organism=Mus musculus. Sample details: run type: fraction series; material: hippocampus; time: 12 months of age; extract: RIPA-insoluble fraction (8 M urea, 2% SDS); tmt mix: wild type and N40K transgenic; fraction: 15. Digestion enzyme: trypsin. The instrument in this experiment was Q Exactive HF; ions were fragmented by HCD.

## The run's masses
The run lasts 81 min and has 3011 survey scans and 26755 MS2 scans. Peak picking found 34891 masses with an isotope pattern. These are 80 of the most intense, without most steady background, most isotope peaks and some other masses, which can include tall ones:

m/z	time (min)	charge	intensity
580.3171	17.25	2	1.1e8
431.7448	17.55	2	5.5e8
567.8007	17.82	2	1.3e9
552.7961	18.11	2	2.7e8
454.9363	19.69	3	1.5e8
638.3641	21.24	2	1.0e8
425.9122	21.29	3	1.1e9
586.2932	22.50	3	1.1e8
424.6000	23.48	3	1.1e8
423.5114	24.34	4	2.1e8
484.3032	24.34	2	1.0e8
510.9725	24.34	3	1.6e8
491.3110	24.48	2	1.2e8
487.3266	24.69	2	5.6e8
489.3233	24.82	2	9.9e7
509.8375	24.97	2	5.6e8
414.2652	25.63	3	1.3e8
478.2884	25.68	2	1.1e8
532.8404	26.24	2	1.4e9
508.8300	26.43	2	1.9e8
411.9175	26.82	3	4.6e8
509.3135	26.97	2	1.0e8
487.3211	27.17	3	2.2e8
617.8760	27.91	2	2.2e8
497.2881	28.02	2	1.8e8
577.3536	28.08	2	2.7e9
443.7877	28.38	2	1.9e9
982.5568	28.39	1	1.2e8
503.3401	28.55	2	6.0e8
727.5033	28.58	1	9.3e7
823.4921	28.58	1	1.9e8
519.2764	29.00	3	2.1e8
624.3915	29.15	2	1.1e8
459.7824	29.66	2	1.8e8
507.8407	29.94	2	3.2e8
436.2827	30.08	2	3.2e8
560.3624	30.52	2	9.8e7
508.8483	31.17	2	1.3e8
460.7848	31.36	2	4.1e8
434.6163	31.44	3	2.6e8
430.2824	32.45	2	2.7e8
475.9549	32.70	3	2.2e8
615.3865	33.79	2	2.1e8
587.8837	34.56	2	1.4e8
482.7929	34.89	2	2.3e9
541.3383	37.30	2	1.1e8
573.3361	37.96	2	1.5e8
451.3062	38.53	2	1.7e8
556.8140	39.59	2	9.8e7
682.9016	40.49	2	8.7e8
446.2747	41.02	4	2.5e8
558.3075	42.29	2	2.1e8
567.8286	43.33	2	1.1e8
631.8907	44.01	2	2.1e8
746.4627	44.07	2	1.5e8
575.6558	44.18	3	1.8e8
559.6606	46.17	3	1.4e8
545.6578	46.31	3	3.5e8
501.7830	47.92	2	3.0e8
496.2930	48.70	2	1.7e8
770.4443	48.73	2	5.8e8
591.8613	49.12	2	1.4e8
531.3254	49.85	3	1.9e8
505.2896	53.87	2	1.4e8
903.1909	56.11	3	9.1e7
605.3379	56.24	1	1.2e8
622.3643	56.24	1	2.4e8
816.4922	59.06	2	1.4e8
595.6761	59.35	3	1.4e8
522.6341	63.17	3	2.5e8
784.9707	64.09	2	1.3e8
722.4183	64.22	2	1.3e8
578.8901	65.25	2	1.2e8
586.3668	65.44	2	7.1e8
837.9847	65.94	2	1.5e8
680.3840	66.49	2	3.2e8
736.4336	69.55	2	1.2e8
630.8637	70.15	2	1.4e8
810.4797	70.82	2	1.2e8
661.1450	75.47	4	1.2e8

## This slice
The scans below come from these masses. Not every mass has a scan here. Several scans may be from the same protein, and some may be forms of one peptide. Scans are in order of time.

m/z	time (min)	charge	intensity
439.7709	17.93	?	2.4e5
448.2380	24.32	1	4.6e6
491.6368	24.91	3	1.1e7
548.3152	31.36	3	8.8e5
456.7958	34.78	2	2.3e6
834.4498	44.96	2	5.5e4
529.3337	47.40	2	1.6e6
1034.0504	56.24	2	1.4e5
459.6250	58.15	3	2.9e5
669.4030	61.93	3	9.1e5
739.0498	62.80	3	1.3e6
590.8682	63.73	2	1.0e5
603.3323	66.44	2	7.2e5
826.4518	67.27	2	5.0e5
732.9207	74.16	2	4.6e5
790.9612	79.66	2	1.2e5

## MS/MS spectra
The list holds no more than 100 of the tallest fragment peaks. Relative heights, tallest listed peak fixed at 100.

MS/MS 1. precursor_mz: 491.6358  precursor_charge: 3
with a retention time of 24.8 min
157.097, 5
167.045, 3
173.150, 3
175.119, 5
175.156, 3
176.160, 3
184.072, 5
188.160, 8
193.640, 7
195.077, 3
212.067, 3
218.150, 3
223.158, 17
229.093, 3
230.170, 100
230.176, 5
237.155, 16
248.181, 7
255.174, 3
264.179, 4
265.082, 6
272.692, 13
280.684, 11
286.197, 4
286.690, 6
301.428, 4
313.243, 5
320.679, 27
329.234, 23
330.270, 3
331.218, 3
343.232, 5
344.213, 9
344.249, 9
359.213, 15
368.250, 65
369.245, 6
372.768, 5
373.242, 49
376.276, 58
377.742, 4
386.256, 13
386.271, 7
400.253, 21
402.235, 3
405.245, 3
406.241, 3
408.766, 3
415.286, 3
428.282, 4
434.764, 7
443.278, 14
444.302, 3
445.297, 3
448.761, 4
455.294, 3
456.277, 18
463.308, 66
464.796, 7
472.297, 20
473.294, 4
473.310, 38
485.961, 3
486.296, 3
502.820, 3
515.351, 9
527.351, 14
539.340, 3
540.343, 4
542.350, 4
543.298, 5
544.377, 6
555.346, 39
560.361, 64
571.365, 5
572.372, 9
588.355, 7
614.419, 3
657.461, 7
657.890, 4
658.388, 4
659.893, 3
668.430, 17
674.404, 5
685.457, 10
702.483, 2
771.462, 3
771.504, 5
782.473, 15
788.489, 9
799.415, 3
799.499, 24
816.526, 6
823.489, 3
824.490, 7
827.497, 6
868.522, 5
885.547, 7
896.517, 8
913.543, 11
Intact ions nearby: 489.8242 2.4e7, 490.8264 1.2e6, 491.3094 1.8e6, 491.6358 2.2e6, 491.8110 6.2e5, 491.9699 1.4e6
Best match: (tmt)-RSVLNNPSK(tmt) - firm
Peak labels: 230.17 whole tag, 463.31 y2, 560.36 y3, 376.28 y1, 555.35 b3-NH3, 799.50 b5, 400.25 b5 2+, 456.28 b2-NH3, 668.43 b4-NH3, 237.16 b2 2+, 782.47 b5-NH3, 913.54 b6, 280.68 y3 2+, 685.46 b4, 572.37 b3, 896.52 b6-NH3, 885.55 a6, 657.46 a4, 193.64 b1 2+, 386.27 b1, 544.38 a3, 286.69 b3 2+, 674.40 y4, 771.50 a5, 343.23 b4 2+, 448.76 b6-NH3 2+, 542.35 y3-H2O, 445.30 y2-H2O, 486.30 prec-NH3 3+ isotope, 485.96 prec-NH3 3+, 455.29 b2-H2O, 229.09 int(NN)

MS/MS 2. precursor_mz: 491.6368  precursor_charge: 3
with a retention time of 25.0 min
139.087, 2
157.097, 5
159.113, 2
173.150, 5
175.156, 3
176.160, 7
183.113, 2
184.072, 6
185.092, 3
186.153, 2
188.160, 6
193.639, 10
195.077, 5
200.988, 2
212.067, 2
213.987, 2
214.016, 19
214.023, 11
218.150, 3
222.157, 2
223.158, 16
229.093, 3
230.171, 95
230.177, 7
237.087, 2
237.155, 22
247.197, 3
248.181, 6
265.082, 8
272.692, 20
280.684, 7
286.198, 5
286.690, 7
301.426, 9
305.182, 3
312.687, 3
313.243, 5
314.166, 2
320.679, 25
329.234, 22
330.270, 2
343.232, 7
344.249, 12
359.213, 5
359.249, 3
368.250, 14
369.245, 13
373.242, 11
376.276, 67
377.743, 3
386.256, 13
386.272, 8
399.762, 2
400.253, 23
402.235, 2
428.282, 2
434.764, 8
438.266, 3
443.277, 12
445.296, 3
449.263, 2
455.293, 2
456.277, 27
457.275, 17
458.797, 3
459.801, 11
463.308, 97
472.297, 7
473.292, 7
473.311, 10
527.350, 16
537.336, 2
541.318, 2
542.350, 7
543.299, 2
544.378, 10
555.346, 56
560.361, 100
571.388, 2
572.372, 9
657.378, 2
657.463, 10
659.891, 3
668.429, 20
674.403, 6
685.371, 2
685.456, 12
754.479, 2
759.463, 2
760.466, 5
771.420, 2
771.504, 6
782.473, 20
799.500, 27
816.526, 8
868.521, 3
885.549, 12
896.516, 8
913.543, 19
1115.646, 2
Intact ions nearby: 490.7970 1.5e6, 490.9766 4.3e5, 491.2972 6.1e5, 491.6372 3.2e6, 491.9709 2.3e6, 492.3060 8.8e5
The same precursor as scan 1 and at about the same time. Recurring here: that scan's b5, b5 2+, b6, y1, y2, y3, y3 2+ and y4.
Best match: (tmt)-RSVLNNPSK(tmt) - firm
Peak labels: 560.36 y3, 463.31 y2, 230.17 whole tag, 376.28 y1, 555.35 b3-NH3, 456.28 b2-NH3, 799.50 b5, 400.25 b5 2+, 237.16 b2 2+, 668.43 b4-NH3, 782.47 b5-NH3, 913.54 b6, 457.28 b6 2+, 685.46 b4, 885.55 a6, 193.64 b1 2+, 657.46 a4, 544.38 a3, 572.37 b3, 386.27 b1, 896.52 b6-NH3, 286.69 b3 2+, 280.68 y3 2+, 542.35 y3-H2O, 343.23 b4 2+, 674.40 y4, 771.50 a5, 157.10 int(PS-CO), 229.09 int(NN), 445.30 y2-H2O, 185.09 int(PS), 359.25 y1-NH3, 771.42 y5-NH3, 455.29 b2-H2O, 657.38 y4-NH3

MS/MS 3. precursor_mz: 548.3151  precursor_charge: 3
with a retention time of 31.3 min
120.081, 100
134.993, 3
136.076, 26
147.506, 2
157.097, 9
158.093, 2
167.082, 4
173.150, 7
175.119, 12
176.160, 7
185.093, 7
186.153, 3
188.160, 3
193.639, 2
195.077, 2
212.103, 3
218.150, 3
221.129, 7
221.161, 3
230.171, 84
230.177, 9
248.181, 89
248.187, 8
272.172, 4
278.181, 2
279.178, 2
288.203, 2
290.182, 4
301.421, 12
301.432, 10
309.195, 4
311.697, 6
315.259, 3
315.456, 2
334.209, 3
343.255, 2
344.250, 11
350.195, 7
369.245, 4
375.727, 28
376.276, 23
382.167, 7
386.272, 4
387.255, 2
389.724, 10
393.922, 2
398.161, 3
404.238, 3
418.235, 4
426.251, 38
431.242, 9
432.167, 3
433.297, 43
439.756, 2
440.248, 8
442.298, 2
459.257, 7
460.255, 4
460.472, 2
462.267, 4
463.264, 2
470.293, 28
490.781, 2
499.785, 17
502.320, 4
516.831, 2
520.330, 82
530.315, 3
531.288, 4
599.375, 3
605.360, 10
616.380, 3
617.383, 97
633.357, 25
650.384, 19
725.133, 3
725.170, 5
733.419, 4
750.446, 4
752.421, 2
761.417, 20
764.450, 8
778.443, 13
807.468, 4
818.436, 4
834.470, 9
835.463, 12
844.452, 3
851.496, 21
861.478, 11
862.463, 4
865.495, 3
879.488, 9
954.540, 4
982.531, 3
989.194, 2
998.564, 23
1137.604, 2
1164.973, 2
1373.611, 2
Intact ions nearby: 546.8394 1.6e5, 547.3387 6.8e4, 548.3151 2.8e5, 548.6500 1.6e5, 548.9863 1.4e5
Best match: (tmt)-RTYQTFPSGK(tmt) - firm
Peak labels: 120.08 immonium F, 617.38 y4, 230.17 whole tag, 520.33 y3, 433.30 y2, 470.29 b2-NH3, 136.08 immonium Y, 633.36 b3-NH3, 376.28 y1, 851.50 a5, 761.42 b4-NH3, 650.38 b3, 778.44 b4, 861.48 b5-H2O, 389.72 b4 2+, 157.10 int(PS-CO), 879.49 b5, 431.24 b5-H2O 2+, 440.25 b5 2+, 764.45 y5, 185.09 int(PS), 309.20 y4 2+, 862.46 b5-NH3, 502.32 y3-H2O, 386.27 b1, 750.45 a4, 167.08 int(PS-H2O), 865.50 y6, 599.38 y4-H2O, 193.64 b1 2+

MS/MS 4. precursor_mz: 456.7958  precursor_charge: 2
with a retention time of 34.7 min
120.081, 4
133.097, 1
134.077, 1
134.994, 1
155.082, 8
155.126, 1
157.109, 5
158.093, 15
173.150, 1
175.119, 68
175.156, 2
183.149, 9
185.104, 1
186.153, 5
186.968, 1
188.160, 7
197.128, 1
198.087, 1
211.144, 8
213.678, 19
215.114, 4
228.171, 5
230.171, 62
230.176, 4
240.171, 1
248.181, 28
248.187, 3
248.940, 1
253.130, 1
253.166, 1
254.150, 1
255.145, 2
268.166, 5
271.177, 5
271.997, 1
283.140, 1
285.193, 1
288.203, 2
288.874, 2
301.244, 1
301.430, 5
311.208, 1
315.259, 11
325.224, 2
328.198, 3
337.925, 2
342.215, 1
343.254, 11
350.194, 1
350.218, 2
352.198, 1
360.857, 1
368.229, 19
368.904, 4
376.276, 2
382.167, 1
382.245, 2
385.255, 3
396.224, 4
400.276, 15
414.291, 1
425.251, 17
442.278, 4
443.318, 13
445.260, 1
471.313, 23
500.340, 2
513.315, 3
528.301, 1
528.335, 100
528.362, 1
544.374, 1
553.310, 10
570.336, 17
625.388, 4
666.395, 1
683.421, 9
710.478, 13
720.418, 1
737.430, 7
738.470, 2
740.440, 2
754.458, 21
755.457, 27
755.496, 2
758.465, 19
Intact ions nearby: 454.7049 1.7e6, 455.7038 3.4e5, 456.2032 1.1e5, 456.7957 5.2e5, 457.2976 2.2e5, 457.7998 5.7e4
Best match: (tmt)-LGAGPLR - firm
Peak labels: 528.34 b4, 175.12 y1, 230.17 whole tag, 471.31 b3, 368.23 y3-NH3, 570.34 y6, 425.25 y4-NH3, 158.09 y1-NH3, 400.28 b2, 443.32 a3, 710.48 a6, 315.26 a1, 343.25 b1, 553.31 y6-NH3, 183.15 int(PL-CO), 155.08 int(GP), 211.14 int(PL), 268.17 int(GPL), 271.18 y2-NH3, 157.11 y1-H2O, 625.39 b5, 442.28 y4, 513.32 y5, 385.26 y3, 288.20 y2, 500.34 a4, 738.47 b6, 283.14 int(GAGP)

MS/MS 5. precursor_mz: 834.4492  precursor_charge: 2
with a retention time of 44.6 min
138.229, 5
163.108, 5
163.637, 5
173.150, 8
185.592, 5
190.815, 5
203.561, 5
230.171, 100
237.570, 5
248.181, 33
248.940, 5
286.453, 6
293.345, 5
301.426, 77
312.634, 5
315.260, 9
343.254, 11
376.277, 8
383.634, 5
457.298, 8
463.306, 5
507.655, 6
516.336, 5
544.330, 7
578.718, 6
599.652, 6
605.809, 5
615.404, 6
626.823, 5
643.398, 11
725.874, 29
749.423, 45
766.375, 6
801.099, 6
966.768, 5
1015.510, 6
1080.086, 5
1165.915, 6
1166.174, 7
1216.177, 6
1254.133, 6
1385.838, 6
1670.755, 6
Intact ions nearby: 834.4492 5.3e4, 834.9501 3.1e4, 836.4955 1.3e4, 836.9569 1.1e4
Best match: (tmt)-INSVM(ox)C(cam)EVNK(tmt) - good
Peak labels: 230.17 whole tag, 643.40 b4, 343.25 b1, 315.26 a1, 457.30 b2, 376.28 y1, 544.33 b3, 615.40 a4, 1015.51 b7-CH4SO, 516.34 a3

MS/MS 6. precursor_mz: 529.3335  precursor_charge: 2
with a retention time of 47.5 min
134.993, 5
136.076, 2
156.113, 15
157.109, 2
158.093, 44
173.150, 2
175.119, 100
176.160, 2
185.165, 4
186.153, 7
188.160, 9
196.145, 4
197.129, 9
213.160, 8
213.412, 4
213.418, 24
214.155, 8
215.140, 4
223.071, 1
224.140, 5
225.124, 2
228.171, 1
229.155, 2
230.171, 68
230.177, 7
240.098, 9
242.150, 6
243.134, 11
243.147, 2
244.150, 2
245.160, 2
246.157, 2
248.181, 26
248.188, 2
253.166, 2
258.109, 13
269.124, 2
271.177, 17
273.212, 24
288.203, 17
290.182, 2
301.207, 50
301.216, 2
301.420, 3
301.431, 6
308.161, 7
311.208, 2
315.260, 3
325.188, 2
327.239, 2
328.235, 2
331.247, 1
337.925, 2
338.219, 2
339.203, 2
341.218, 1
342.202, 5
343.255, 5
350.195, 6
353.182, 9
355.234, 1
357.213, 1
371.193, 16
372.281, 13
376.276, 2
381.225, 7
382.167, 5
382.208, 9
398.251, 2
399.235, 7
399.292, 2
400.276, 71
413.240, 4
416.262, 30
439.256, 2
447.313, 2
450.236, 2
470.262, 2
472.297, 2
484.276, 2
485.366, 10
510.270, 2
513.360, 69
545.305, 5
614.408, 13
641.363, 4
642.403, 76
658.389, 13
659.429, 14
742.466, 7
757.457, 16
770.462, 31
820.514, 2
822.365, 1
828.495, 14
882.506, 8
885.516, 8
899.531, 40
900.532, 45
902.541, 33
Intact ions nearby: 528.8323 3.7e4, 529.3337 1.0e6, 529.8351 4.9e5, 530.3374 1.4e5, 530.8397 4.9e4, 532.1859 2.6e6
Best match: (tmt)-AVLEQLR - firm
Peak labels: 175.12 y1, 642.40 b4, 400.28 b2, 513.36 b3, 230.17 whole tag, 301.21 b1, 158.09 y1-NH3, 770.46 b5, 416.26 y3, 273.21 a1, 288.20 y2, 271.18 y2-NH3, 371.19 int(LEQ), 757.46 y6, 372.28 a2, 614.41 a4, 658.39 y5, 258.11 int(EQ), 243.13 int(LE), 485.37 a3, 353.18 int(LEQ-H2O), 240.10 int(EQ-H2O), 213.16 int(VL), 214.16 int(QL-CO), 399.24 y3-NH3, 742.47 a5, 242.15 int(QL), 545.31 y4, 342.20 int(VLE), 641.36 y5-NH3, 185.17 int(VL-CO), 215.14 int(LE-CO), 484.28 int(LEQL), 157.11 y1-H2O, 470.26 int(VLEQ), 225.12 int(LE-H2O), 398.25 y3-H2O

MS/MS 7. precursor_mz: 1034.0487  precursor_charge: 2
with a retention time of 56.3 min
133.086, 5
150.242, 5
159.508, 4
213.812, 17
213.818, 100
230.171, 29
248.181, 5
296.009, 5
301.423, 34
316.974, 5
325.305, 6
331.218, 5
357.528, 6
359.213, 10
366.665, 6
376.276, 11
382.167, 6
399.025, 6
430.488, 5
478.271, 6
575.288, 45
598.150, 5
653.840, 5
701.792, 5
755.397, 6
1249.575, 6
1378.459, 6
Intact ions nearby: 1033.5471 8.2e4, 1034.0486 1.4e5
Best match: unassigned

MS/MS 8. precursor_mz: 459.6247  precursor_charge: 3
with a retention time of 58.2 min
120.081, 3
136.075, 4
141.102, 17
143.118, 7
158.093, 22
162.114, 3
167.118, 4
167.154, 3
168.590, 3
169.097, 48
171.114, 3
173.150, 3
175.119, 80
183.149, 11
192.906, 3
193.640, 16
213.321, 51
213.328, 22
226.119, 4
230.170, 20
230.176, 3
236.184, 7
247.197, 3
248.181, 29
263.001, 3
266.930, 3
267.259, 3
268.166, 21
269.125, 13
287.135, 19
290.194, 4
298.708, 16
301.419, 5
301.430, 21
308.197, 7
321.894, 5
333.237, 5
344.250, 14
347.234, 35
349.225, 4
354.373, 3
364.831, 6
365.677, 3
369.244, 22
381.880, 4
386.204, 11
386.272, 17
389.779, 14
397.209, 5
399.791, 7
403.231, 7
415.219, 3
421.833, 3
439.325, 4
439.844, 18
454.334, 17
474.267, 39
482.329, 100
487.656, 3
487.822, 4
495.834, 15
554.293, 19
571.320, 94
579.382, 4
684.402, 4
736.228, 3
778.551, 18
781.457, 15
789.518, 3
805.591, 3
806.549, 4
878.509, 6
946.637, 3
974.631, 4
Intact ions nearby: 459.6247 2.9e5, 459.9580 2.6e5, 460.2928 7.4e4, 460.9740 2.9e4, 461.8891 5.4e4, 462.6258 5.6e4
Best match: (tmt)-RLPPLPAVER - firm
Peak labels: 482.33 b2-NH3, 571.32 y5, 175.12 y1, 169.10 int(PA), 474.27 y4, 347.23 b4 2+, 158.09 y1-NH3, 268.17 int(PAV), 230.17 whole tag, 287.14 y2-NH3, 554.29 y5-NH3, 778.55 a5, 386.27 b1, 141.10 int(PA-CO), 298.71 b3 2+, 193.64 b1 2+, 781.46 y7, 386.20 y3-NH3, 308.20 int(LPP), 403.23 y3, 143.12 int(AV-CO), 878.51 y8, 397.21 int(PAVE), 290.19 b3-NH3 2+, 579.38 b3-NH3, 974.63 b7, 684.40 y6, 487.82 b7 2+, 806.55 b5, 789.52 b5-NH3, 946.64 a7, 171.11 int(AV)

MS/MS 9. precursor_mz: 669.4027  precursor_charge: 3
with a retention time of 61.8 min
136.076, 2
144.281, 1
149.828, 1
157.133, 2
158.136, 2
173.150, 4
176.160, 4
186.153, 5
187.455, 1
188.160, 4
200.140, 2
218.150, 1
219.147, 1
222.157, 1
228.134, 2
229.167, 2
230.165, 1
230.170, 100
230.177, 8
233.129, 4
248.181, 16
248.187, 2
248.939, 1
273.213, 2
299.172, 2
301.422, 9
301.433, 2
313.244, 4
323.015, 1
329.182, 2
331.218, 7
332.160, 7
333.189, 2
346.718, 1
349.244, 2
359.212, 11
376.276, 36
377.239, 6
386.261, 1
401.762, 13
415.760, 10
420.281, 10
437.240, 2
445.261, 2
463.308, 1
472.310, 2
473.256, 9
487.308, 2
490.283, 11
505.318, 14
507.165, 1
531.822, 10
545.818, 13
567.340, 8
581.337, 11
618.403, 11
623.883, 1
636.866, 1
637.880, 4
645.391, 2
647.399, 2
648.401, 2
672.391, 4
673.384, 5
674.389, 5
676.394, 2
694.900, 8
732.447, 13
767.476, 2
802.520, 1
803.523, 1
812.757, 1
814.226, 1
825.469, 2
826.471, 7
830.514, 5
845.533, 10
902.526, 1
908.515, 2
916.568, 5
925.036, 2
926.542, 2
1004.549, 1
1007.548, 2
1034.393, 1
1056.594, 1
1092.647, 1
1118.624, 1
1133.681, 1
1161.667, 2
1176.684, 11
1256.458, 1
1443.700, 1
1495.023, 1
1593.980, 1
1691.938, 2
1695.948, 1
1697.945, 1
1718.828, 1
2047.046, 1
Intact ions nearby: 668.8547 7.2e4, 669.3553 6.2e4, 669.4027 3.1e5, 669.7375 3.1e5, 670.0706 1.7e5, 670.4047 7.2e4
Best match: (tmt)-ENK(tmt)PYALNLEK(tmt) - firm
Peak labels: 230.17 whole tag, 376.28 y1, 505.32 y2, 545.82 b5 2+, 732.45 y4, 1176.68 y8, 359.21 b1, 581.34 b6 2+, 618.40 y3, 415.76 b3 2+, 845.53 y5, 473.26 b2, 694.90 b8 2+, 332.16 int(PYA), 331.22 a1, 916.57 y6, 830.51 b3, 637.88 b7 2+, 445.26 a2, 487.31 y2-H2O, 136.08 immonium Y, 767.48 y9 2+, 1161.67 b6, 299.17 int(ALN), 802.52 a3

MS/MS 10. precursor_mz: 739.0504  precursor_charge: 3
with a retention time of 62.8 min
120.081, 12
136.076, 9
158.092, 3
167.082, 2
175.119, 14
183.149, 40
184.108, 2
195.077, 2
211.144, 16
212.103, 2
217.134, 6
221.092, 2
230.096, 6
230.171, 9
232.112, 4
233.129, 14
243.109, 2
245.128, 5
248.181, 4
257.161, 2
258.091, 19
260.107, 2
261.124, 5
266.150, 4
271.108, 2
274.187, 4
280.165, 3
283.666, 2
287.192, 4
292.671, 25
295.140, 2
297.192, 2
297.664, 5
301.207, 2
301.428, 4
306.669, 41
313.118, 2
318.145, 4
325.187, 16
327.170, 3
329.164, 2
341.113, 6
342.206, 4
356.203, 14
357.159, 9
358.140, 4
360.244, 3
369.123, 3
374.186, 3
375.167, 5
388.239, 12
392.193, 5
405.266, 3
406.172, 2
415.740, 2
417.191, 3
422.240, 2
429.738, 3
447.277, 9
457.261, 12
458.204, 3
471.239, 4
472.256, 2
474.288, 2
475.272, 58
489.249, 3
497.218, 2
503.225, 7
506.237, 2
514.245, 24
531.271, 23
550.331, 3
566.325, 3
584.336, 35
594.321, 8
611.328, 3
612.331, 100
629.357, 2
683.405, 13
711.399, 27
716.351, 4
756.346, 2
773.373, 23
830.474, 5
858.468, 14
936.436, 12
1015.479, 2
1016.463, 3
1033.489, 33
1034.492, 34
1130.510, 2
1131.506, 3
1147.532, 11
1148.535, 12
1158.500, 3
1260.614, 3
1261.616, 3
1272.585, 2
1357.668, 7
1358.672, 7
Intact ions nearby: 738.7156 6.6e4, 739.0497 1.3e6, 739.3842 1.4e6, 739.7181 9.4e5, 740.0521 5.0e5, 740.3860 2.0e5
Best match: (tmt)-GTSHVFPINPYGGQPC(cam)VR - firm
Peak labels: 612.33 b4, 475.27 b3, 306.67 b4 2+, 183.15 int(PI-CO), 584.34 a4, 1034.49 y9 isotope, 1033.49 y9, 711.40 b5, 514.25 y4-NH3, 773.37 y7, 531.27 y4, 258.09 int(PC(cam)), 211.14 int(PI), 325.19 int(PIN), 233.13 int(PY-CO), 175.12 y1, 858.47 b6, 356.20 b5 2+, 683.41 a5, 1148.54 y10 isotope, 388.24 b2, 120.08 immonium F, 936.44 y8, 457.26 b3-H2O, 1147.53 y10, 447.28 a3, 136.08 immonium Y, 357.16 int(PC(cam)V), 230.17 whole tag, 594.32 b4-H2O, 1358.67 y12 isotope, 1357.67 y12, 503.23 int(PYGGQ), 217.13 int(FP-CO), 230.10 int(PC(cam)-CO), 261.12 int(PY), 297.66 b4-H2O 2+, 375.17 int(NPY), 830.47 a6, 245.13 int(FP), 716.35 y6, 274.19 y2, 318.15 int(PYG), 287.19 b1, 232.11 int(C(cam)V-CO), 471.24 int(SHVF), 1016.46 y9-NH3, 1261.62 y11 isotope, 429.74 b6 2+, 360.24 a2, 158.09 y1-NH3, 417.19 y3-NH3, 1260.61 y11, 1131.51 y10-NH3 isotope, 257.16 y2-NH3, 212.10 int(NP), 1130.51 y10-NH3, 406.17 int(YGGQ), 756.35 y7-NH3, 221.09 int(YG), 472.26 int(FPIN), 243.11 int(GGQ), 422.24 int(PINP), 184.11 int(NP-CO), 260.11 int(C(cam)V)

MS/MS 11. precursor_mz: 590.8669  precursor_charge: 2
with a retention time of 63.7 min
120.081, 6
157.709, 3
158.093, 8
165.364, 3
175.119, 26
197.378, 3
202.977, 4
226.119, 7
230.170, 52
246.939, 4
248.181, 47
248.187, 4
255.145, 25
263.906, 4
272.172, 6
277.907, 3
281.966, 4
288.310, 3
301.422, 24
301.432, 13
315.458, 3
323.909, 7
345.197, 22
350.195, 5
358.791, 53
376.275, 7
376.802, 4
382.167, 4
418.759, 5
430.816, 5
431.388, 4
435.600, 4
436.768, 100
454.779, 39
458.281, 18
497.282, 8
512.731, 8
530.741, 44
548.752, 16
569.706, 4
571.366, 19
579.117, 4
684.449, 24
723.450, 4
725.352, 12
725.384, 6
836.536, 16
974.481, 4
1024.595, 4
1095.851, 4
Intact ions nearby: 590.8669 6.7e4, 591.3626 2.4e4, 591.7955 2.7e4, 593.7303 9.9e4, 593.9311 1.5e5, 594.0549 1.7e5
Best match: (tmt)-DLLLPQPR - firm
Peak labels: 230.17 whole tag, 175.12 y1, 255.15 y2-NH3, 684.45 b4, 345.20 b1, 571.37 b3, 458.28 b2, 836.54 y7, 158.09 y1-NH3, 497.28 y4, 272.17 y2, 723.45 y6

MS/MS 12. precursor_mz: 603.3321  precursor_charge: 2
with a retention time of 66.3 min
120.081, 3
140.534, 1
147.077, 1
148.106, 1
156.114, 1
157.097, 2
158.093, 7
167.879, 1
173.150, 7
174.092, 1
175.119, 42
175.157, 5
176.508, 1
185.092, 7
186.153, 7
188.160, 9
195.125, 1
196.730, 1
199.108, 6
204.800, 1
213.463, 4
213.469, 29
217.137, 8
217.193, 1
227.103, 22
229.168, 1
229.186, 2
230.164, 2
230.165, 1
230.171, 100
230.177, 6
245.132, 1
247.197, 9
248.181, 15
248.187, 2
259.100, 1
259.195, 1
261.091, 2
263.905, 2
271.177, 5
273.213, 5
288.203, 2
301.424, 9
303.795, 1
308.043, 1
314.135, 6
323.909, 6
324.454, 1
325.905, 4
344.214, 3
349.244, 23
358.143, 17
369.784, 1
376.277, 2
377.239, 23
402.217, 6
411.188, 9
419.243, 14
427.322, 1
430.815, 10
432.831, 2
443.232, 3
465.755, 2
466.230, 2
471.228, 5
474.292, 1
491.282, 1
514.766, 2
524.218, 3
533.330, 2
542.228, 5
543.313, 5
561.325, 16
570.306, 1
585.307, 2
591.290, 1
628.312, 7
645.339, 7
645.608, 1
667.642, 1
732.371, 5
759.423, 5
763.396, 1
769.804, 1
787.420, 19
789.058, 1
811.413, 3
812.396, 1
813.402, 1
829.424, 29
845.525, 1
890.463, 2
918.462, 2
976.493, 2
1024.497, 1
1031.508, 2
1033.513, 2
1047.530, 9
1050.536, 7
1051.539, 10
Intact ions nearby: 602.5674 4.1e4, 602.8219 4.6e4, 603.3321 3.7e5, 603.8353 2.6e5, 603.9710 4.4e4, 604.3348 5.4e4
Best match: (tmt)-FPSPEMIR - firm
Peak labels: 230.17 whole tag, 175.12 y1, 829.42 y7, 377.24 b1, 349.24 a1, 787.42 b5, 358.14 int(PEM), 561.33 b3, 419.24 y3, 411.19 int(PSPE), 158.09 y1-NH3, 645.34 y5, 628.31 y5-NH3, 314.14 int(SPE), 402.22 y3-NH3, 759.42 a5, 471.23 int(PEMI), 543.31 b3-H2O, 732.37 y6, 542.23 int(PSPEM), 271.18 y2-NH3, 120.08 immonium F, 811.41 y7-H2O, 890.46 a6, 918.46 b6, 533.33 a3, 288.20 y2, 474.29 b2, 813.40 y7-NH3 isotope, 812.40 y7-NH3

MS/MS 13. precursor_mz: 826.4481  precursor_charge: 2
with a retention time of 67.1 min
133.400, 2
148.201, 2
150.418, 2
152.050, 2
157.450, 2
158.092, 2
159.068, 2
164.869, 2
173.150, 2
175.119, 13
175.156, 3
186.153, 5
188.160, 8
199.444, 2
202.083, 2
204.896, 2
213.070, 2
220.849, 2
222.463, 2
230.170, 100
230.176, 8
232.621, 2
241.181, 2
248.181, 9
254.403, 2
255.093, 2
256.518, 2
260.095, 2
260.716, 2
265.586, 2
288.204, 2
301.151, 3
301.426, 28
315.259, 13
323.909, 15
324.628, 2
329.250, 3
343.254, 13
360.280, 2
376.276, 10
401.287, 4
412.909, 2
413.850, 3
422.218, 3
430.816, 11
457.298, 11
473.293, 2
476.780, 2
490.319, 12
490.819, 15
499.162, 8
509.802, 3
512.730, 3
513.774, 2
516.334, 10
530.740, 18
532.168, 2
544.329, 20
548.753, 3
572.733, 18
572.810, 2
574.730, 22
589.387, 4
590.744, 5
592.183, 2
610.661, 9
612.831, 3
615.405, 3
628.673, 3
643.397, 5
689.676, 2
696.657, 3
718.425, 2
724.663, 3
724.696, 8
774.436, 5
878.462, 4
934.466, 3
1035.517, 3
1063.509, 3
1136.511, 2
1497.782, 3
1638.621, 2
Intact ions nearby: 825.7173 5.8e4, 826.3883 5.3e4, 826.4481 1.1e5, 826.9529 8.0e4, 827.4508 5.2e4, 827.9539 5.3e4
Compared with scan 5, this peptide measures about 16.00 Da lighter. Recurring here: scan 5's b1, b2, b3, b4 and y1.
Best match: (tmt)-INSVMC(cam)EVNK(tmt) - firm
Peak labels: 230.17 whole tag, 544.33 b3, 315.26 a1, 343.25 b1, 490.32 y2, 457.30 b2, 516.33 a3, 376.28 y1, 643.40 b4, 774.44 b5, 589.39 y3, 878.46 y5, 934.47 b6, 1063.51 b7, 615.41 a4, 301.15 int(NSV), 1035.52 a7, 718.43 y4, 473.29 y2-NH3

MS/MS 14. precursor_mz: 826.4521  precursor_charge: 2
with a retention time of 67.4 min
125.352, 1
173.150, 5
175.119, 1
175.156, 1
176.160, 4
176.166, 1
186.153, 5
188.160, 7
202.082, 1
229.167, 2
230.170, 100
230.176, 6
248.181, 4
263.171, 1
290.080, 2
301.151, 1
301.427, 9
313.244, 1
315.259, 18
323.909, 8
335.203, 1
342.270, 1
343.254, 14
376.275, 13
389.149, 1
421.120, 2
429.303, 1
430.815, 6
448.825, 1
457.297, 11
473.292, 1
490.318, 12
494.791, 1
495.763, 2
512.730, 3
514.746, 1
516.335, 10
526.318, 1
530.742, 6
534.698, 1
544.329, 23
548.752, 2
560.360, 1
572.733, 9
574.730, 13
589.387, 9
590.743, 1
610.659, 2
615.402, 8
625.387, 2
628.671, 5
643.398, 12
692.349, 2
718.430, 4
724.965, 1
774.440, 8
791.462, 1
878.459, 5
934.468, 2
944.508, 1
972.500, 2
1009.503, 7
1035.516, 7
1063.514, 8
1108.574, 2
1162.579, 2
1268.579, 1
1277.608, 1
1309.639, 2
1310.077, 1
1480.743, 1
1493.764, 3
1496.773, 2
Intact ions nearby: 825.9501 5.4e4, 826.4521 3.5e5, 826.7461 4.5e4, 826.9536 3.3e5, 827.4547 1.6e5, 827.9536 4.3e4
The same precursor as scan 13 and at about the same time. Shared peaks include that scan's b5, b6, b7, y1, y2, y3, y4 and y5.
Best match: (tmt)-INSVMC(cam)EVNK(tmt) - firm
Peak labels: 230.17 whole tag, 544.33 b3, 315.26 a1, 343.25 b1, 376.28 y1, 643.40 b4, 490.32 y2, 457.30 b2, 516.34 a3, 589.39 y3, 1063.51 b7, 774.44 b5, 615.40 a4, 1009.50 y6, 1035.52 a7, 878.46 y5, 718.43 y4, 1309.64 y9, 625.39 b4-H2O, 1162.58 b8, 421.12 int(MC(cam)E), 934.47 b6, 1108.57 y7, 429.30 a2, 301.15 int(NSV), 526.32 b3-H2O, 473.29 y2-NH3, 389.15 int(C(cam)EV)

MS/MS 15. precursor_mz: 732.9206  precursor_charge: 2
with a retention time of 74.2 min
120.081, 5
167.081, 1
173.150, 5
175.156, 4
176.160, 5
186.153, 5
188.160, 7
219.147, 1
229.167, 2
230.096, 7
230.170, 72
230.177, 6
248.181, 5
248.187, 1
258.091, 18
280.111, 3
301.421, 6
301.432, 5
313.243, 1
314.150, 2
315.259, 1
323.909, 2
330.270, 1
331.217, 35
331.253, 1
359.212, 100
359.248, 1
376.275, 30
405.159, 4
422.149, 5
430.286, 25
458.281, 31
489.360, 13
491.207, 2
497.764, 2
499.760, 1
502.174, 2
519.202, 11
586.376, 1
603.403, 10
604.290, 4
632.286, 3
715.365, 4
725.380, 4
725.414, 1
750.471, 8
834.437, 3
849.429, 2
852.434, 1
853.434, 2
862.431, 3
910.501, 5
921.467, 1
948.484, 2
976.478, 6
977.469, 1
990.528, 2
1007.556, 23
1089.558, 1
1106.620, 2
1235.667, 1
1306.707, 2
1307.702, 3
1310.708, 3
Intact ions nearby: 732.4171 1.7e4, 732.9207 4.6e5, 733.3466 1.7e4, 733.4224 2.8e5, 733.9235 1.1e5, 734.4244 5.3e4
Best match: (tmt)-EVPC(cam)FNIK(tmt) - firm
Peak labels: 359.21 b1, 230.17 whole tag, 331.22 a1, 458.28 b2, 376.28 y1, 430.29 a2, 1007.56 y6, 258.09 int(PC(cam)), 489.36 y2, 519.20 int(PC(cam)FN), 603.40 y3, 750.47 y4, 230.10 int(PC(cam)-CO), 976.48 b6, 120.08 immonium F, 910.50 y5, 422.15 int(C(cam)FN), 405.16 int(PC(cam)F), 715.37 b4, 632.29 int(PC(cam)FNI), 834.44 a5, 862.43 b5, 948.48 a6, 990.53 y6-NH3, 1106.62 y7, 586.38 y3-NH3, 1089.56 b7, 359.25 y1-NH3

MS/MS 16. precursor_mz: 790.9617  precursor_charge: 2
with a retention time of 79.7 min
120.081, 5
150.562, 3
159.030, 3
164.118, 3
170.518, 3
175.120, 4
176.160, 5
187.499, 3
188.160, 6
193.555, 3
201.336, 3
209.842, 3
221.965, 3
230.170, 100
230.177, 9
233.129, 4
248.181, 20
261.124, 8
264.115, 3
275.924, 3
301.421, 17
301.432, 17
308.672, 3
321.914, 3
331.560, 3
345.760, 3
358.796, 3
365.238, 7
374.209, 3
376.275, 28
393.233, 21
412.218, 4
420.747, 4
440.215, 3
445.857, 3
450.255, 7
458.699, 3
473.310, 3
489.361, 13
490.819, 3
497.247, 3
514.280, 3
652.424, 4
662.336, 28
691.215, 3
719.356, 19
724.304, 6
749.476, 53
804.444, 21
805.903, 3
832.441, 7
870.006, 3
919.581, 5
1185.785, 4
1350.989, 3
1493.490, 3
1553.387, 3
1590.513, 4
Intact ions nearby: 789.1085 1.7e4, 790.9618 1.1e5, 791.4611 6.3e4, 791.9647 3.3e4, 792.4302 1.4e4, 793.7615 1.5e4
Best match: (tmt)-YGPDGLPYLK(tmt) - firm
Peak labels: 230.17 whole tag, 749.48 y4, 376.28 y1, 662.34 b4, 393.23 b1, 804.44 a6, 719.36 b5, 489.36 y2, 450.26 b2, 365.24 a1, 832.44 b6, 919.58 y6, 652.42 y3, 374.21 int(LPY)

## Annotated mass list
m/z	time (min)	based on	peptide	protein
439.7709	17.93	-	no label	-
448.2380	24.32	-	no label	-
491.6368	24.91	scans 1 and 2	(tmt)-RSVLNNPSK(tmt)	Cacnb2 (or a close relative)
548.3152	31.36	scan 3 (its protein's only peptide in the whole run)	(tmt)-RTYQTFPSGK(tmt)	Cimip2c (rests on one peptide)
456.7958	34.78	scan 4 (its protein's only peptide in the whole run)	(tmt)-LGAGPLR	P2ry12 (rests on one peptide)
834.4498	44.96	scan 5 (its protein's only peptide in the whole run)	(tmt)-INSVM(ox)C(cam)EVNK(tmt)	Bag5 (rests on one peptide)
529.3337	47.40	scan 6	(tmt)-AVLEQLR	Stau1
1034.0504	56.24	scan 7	no label	-
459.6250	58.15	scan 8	(tmt)-RLPPLPAVER	Stau1
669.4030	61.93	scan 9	(tmt)-ENK(tmt)PYALNLEK(tmt)	Scg2
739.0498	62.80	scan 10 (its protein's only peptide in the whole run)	(tmt)-GTSHVFPINPYGGQPC(cam)VR	Bcas3 (rests on one peptide)
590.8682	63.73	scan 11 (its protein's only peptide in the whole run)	(tmt)-DLLLPQPR	Alk (rests on one peptide)
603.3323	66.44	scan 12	(tmt)-FPSPEMIR	Scg2
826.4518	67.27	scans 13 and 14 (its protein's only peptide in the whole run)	(tmt)-INSVMC(cam)EVNK(tmt)	Bag5 (rests on one peptide)
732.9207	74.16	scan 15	(tmt)-EVPC(cam)FNIK(tmt)	Vps13a
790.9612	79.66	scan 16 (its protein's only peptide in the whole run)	(tmt)-YGPDGLPYLK(tmt)	Fgfr2 (rests on one peptide)

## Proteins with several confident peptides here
- Scans 6 and 8: 2 peptides of Double-stranded RNA-binding protein Staufen homolog 1 (Stau1, Q9Z108). These scans cover residues 156-172 of its 487 residues.
- Scans 9 and 12: 2 peptides of Secretogranin-2 (Scg2, Q03517). These scans cover residues 50-57 and 133-143 of its 617 residues.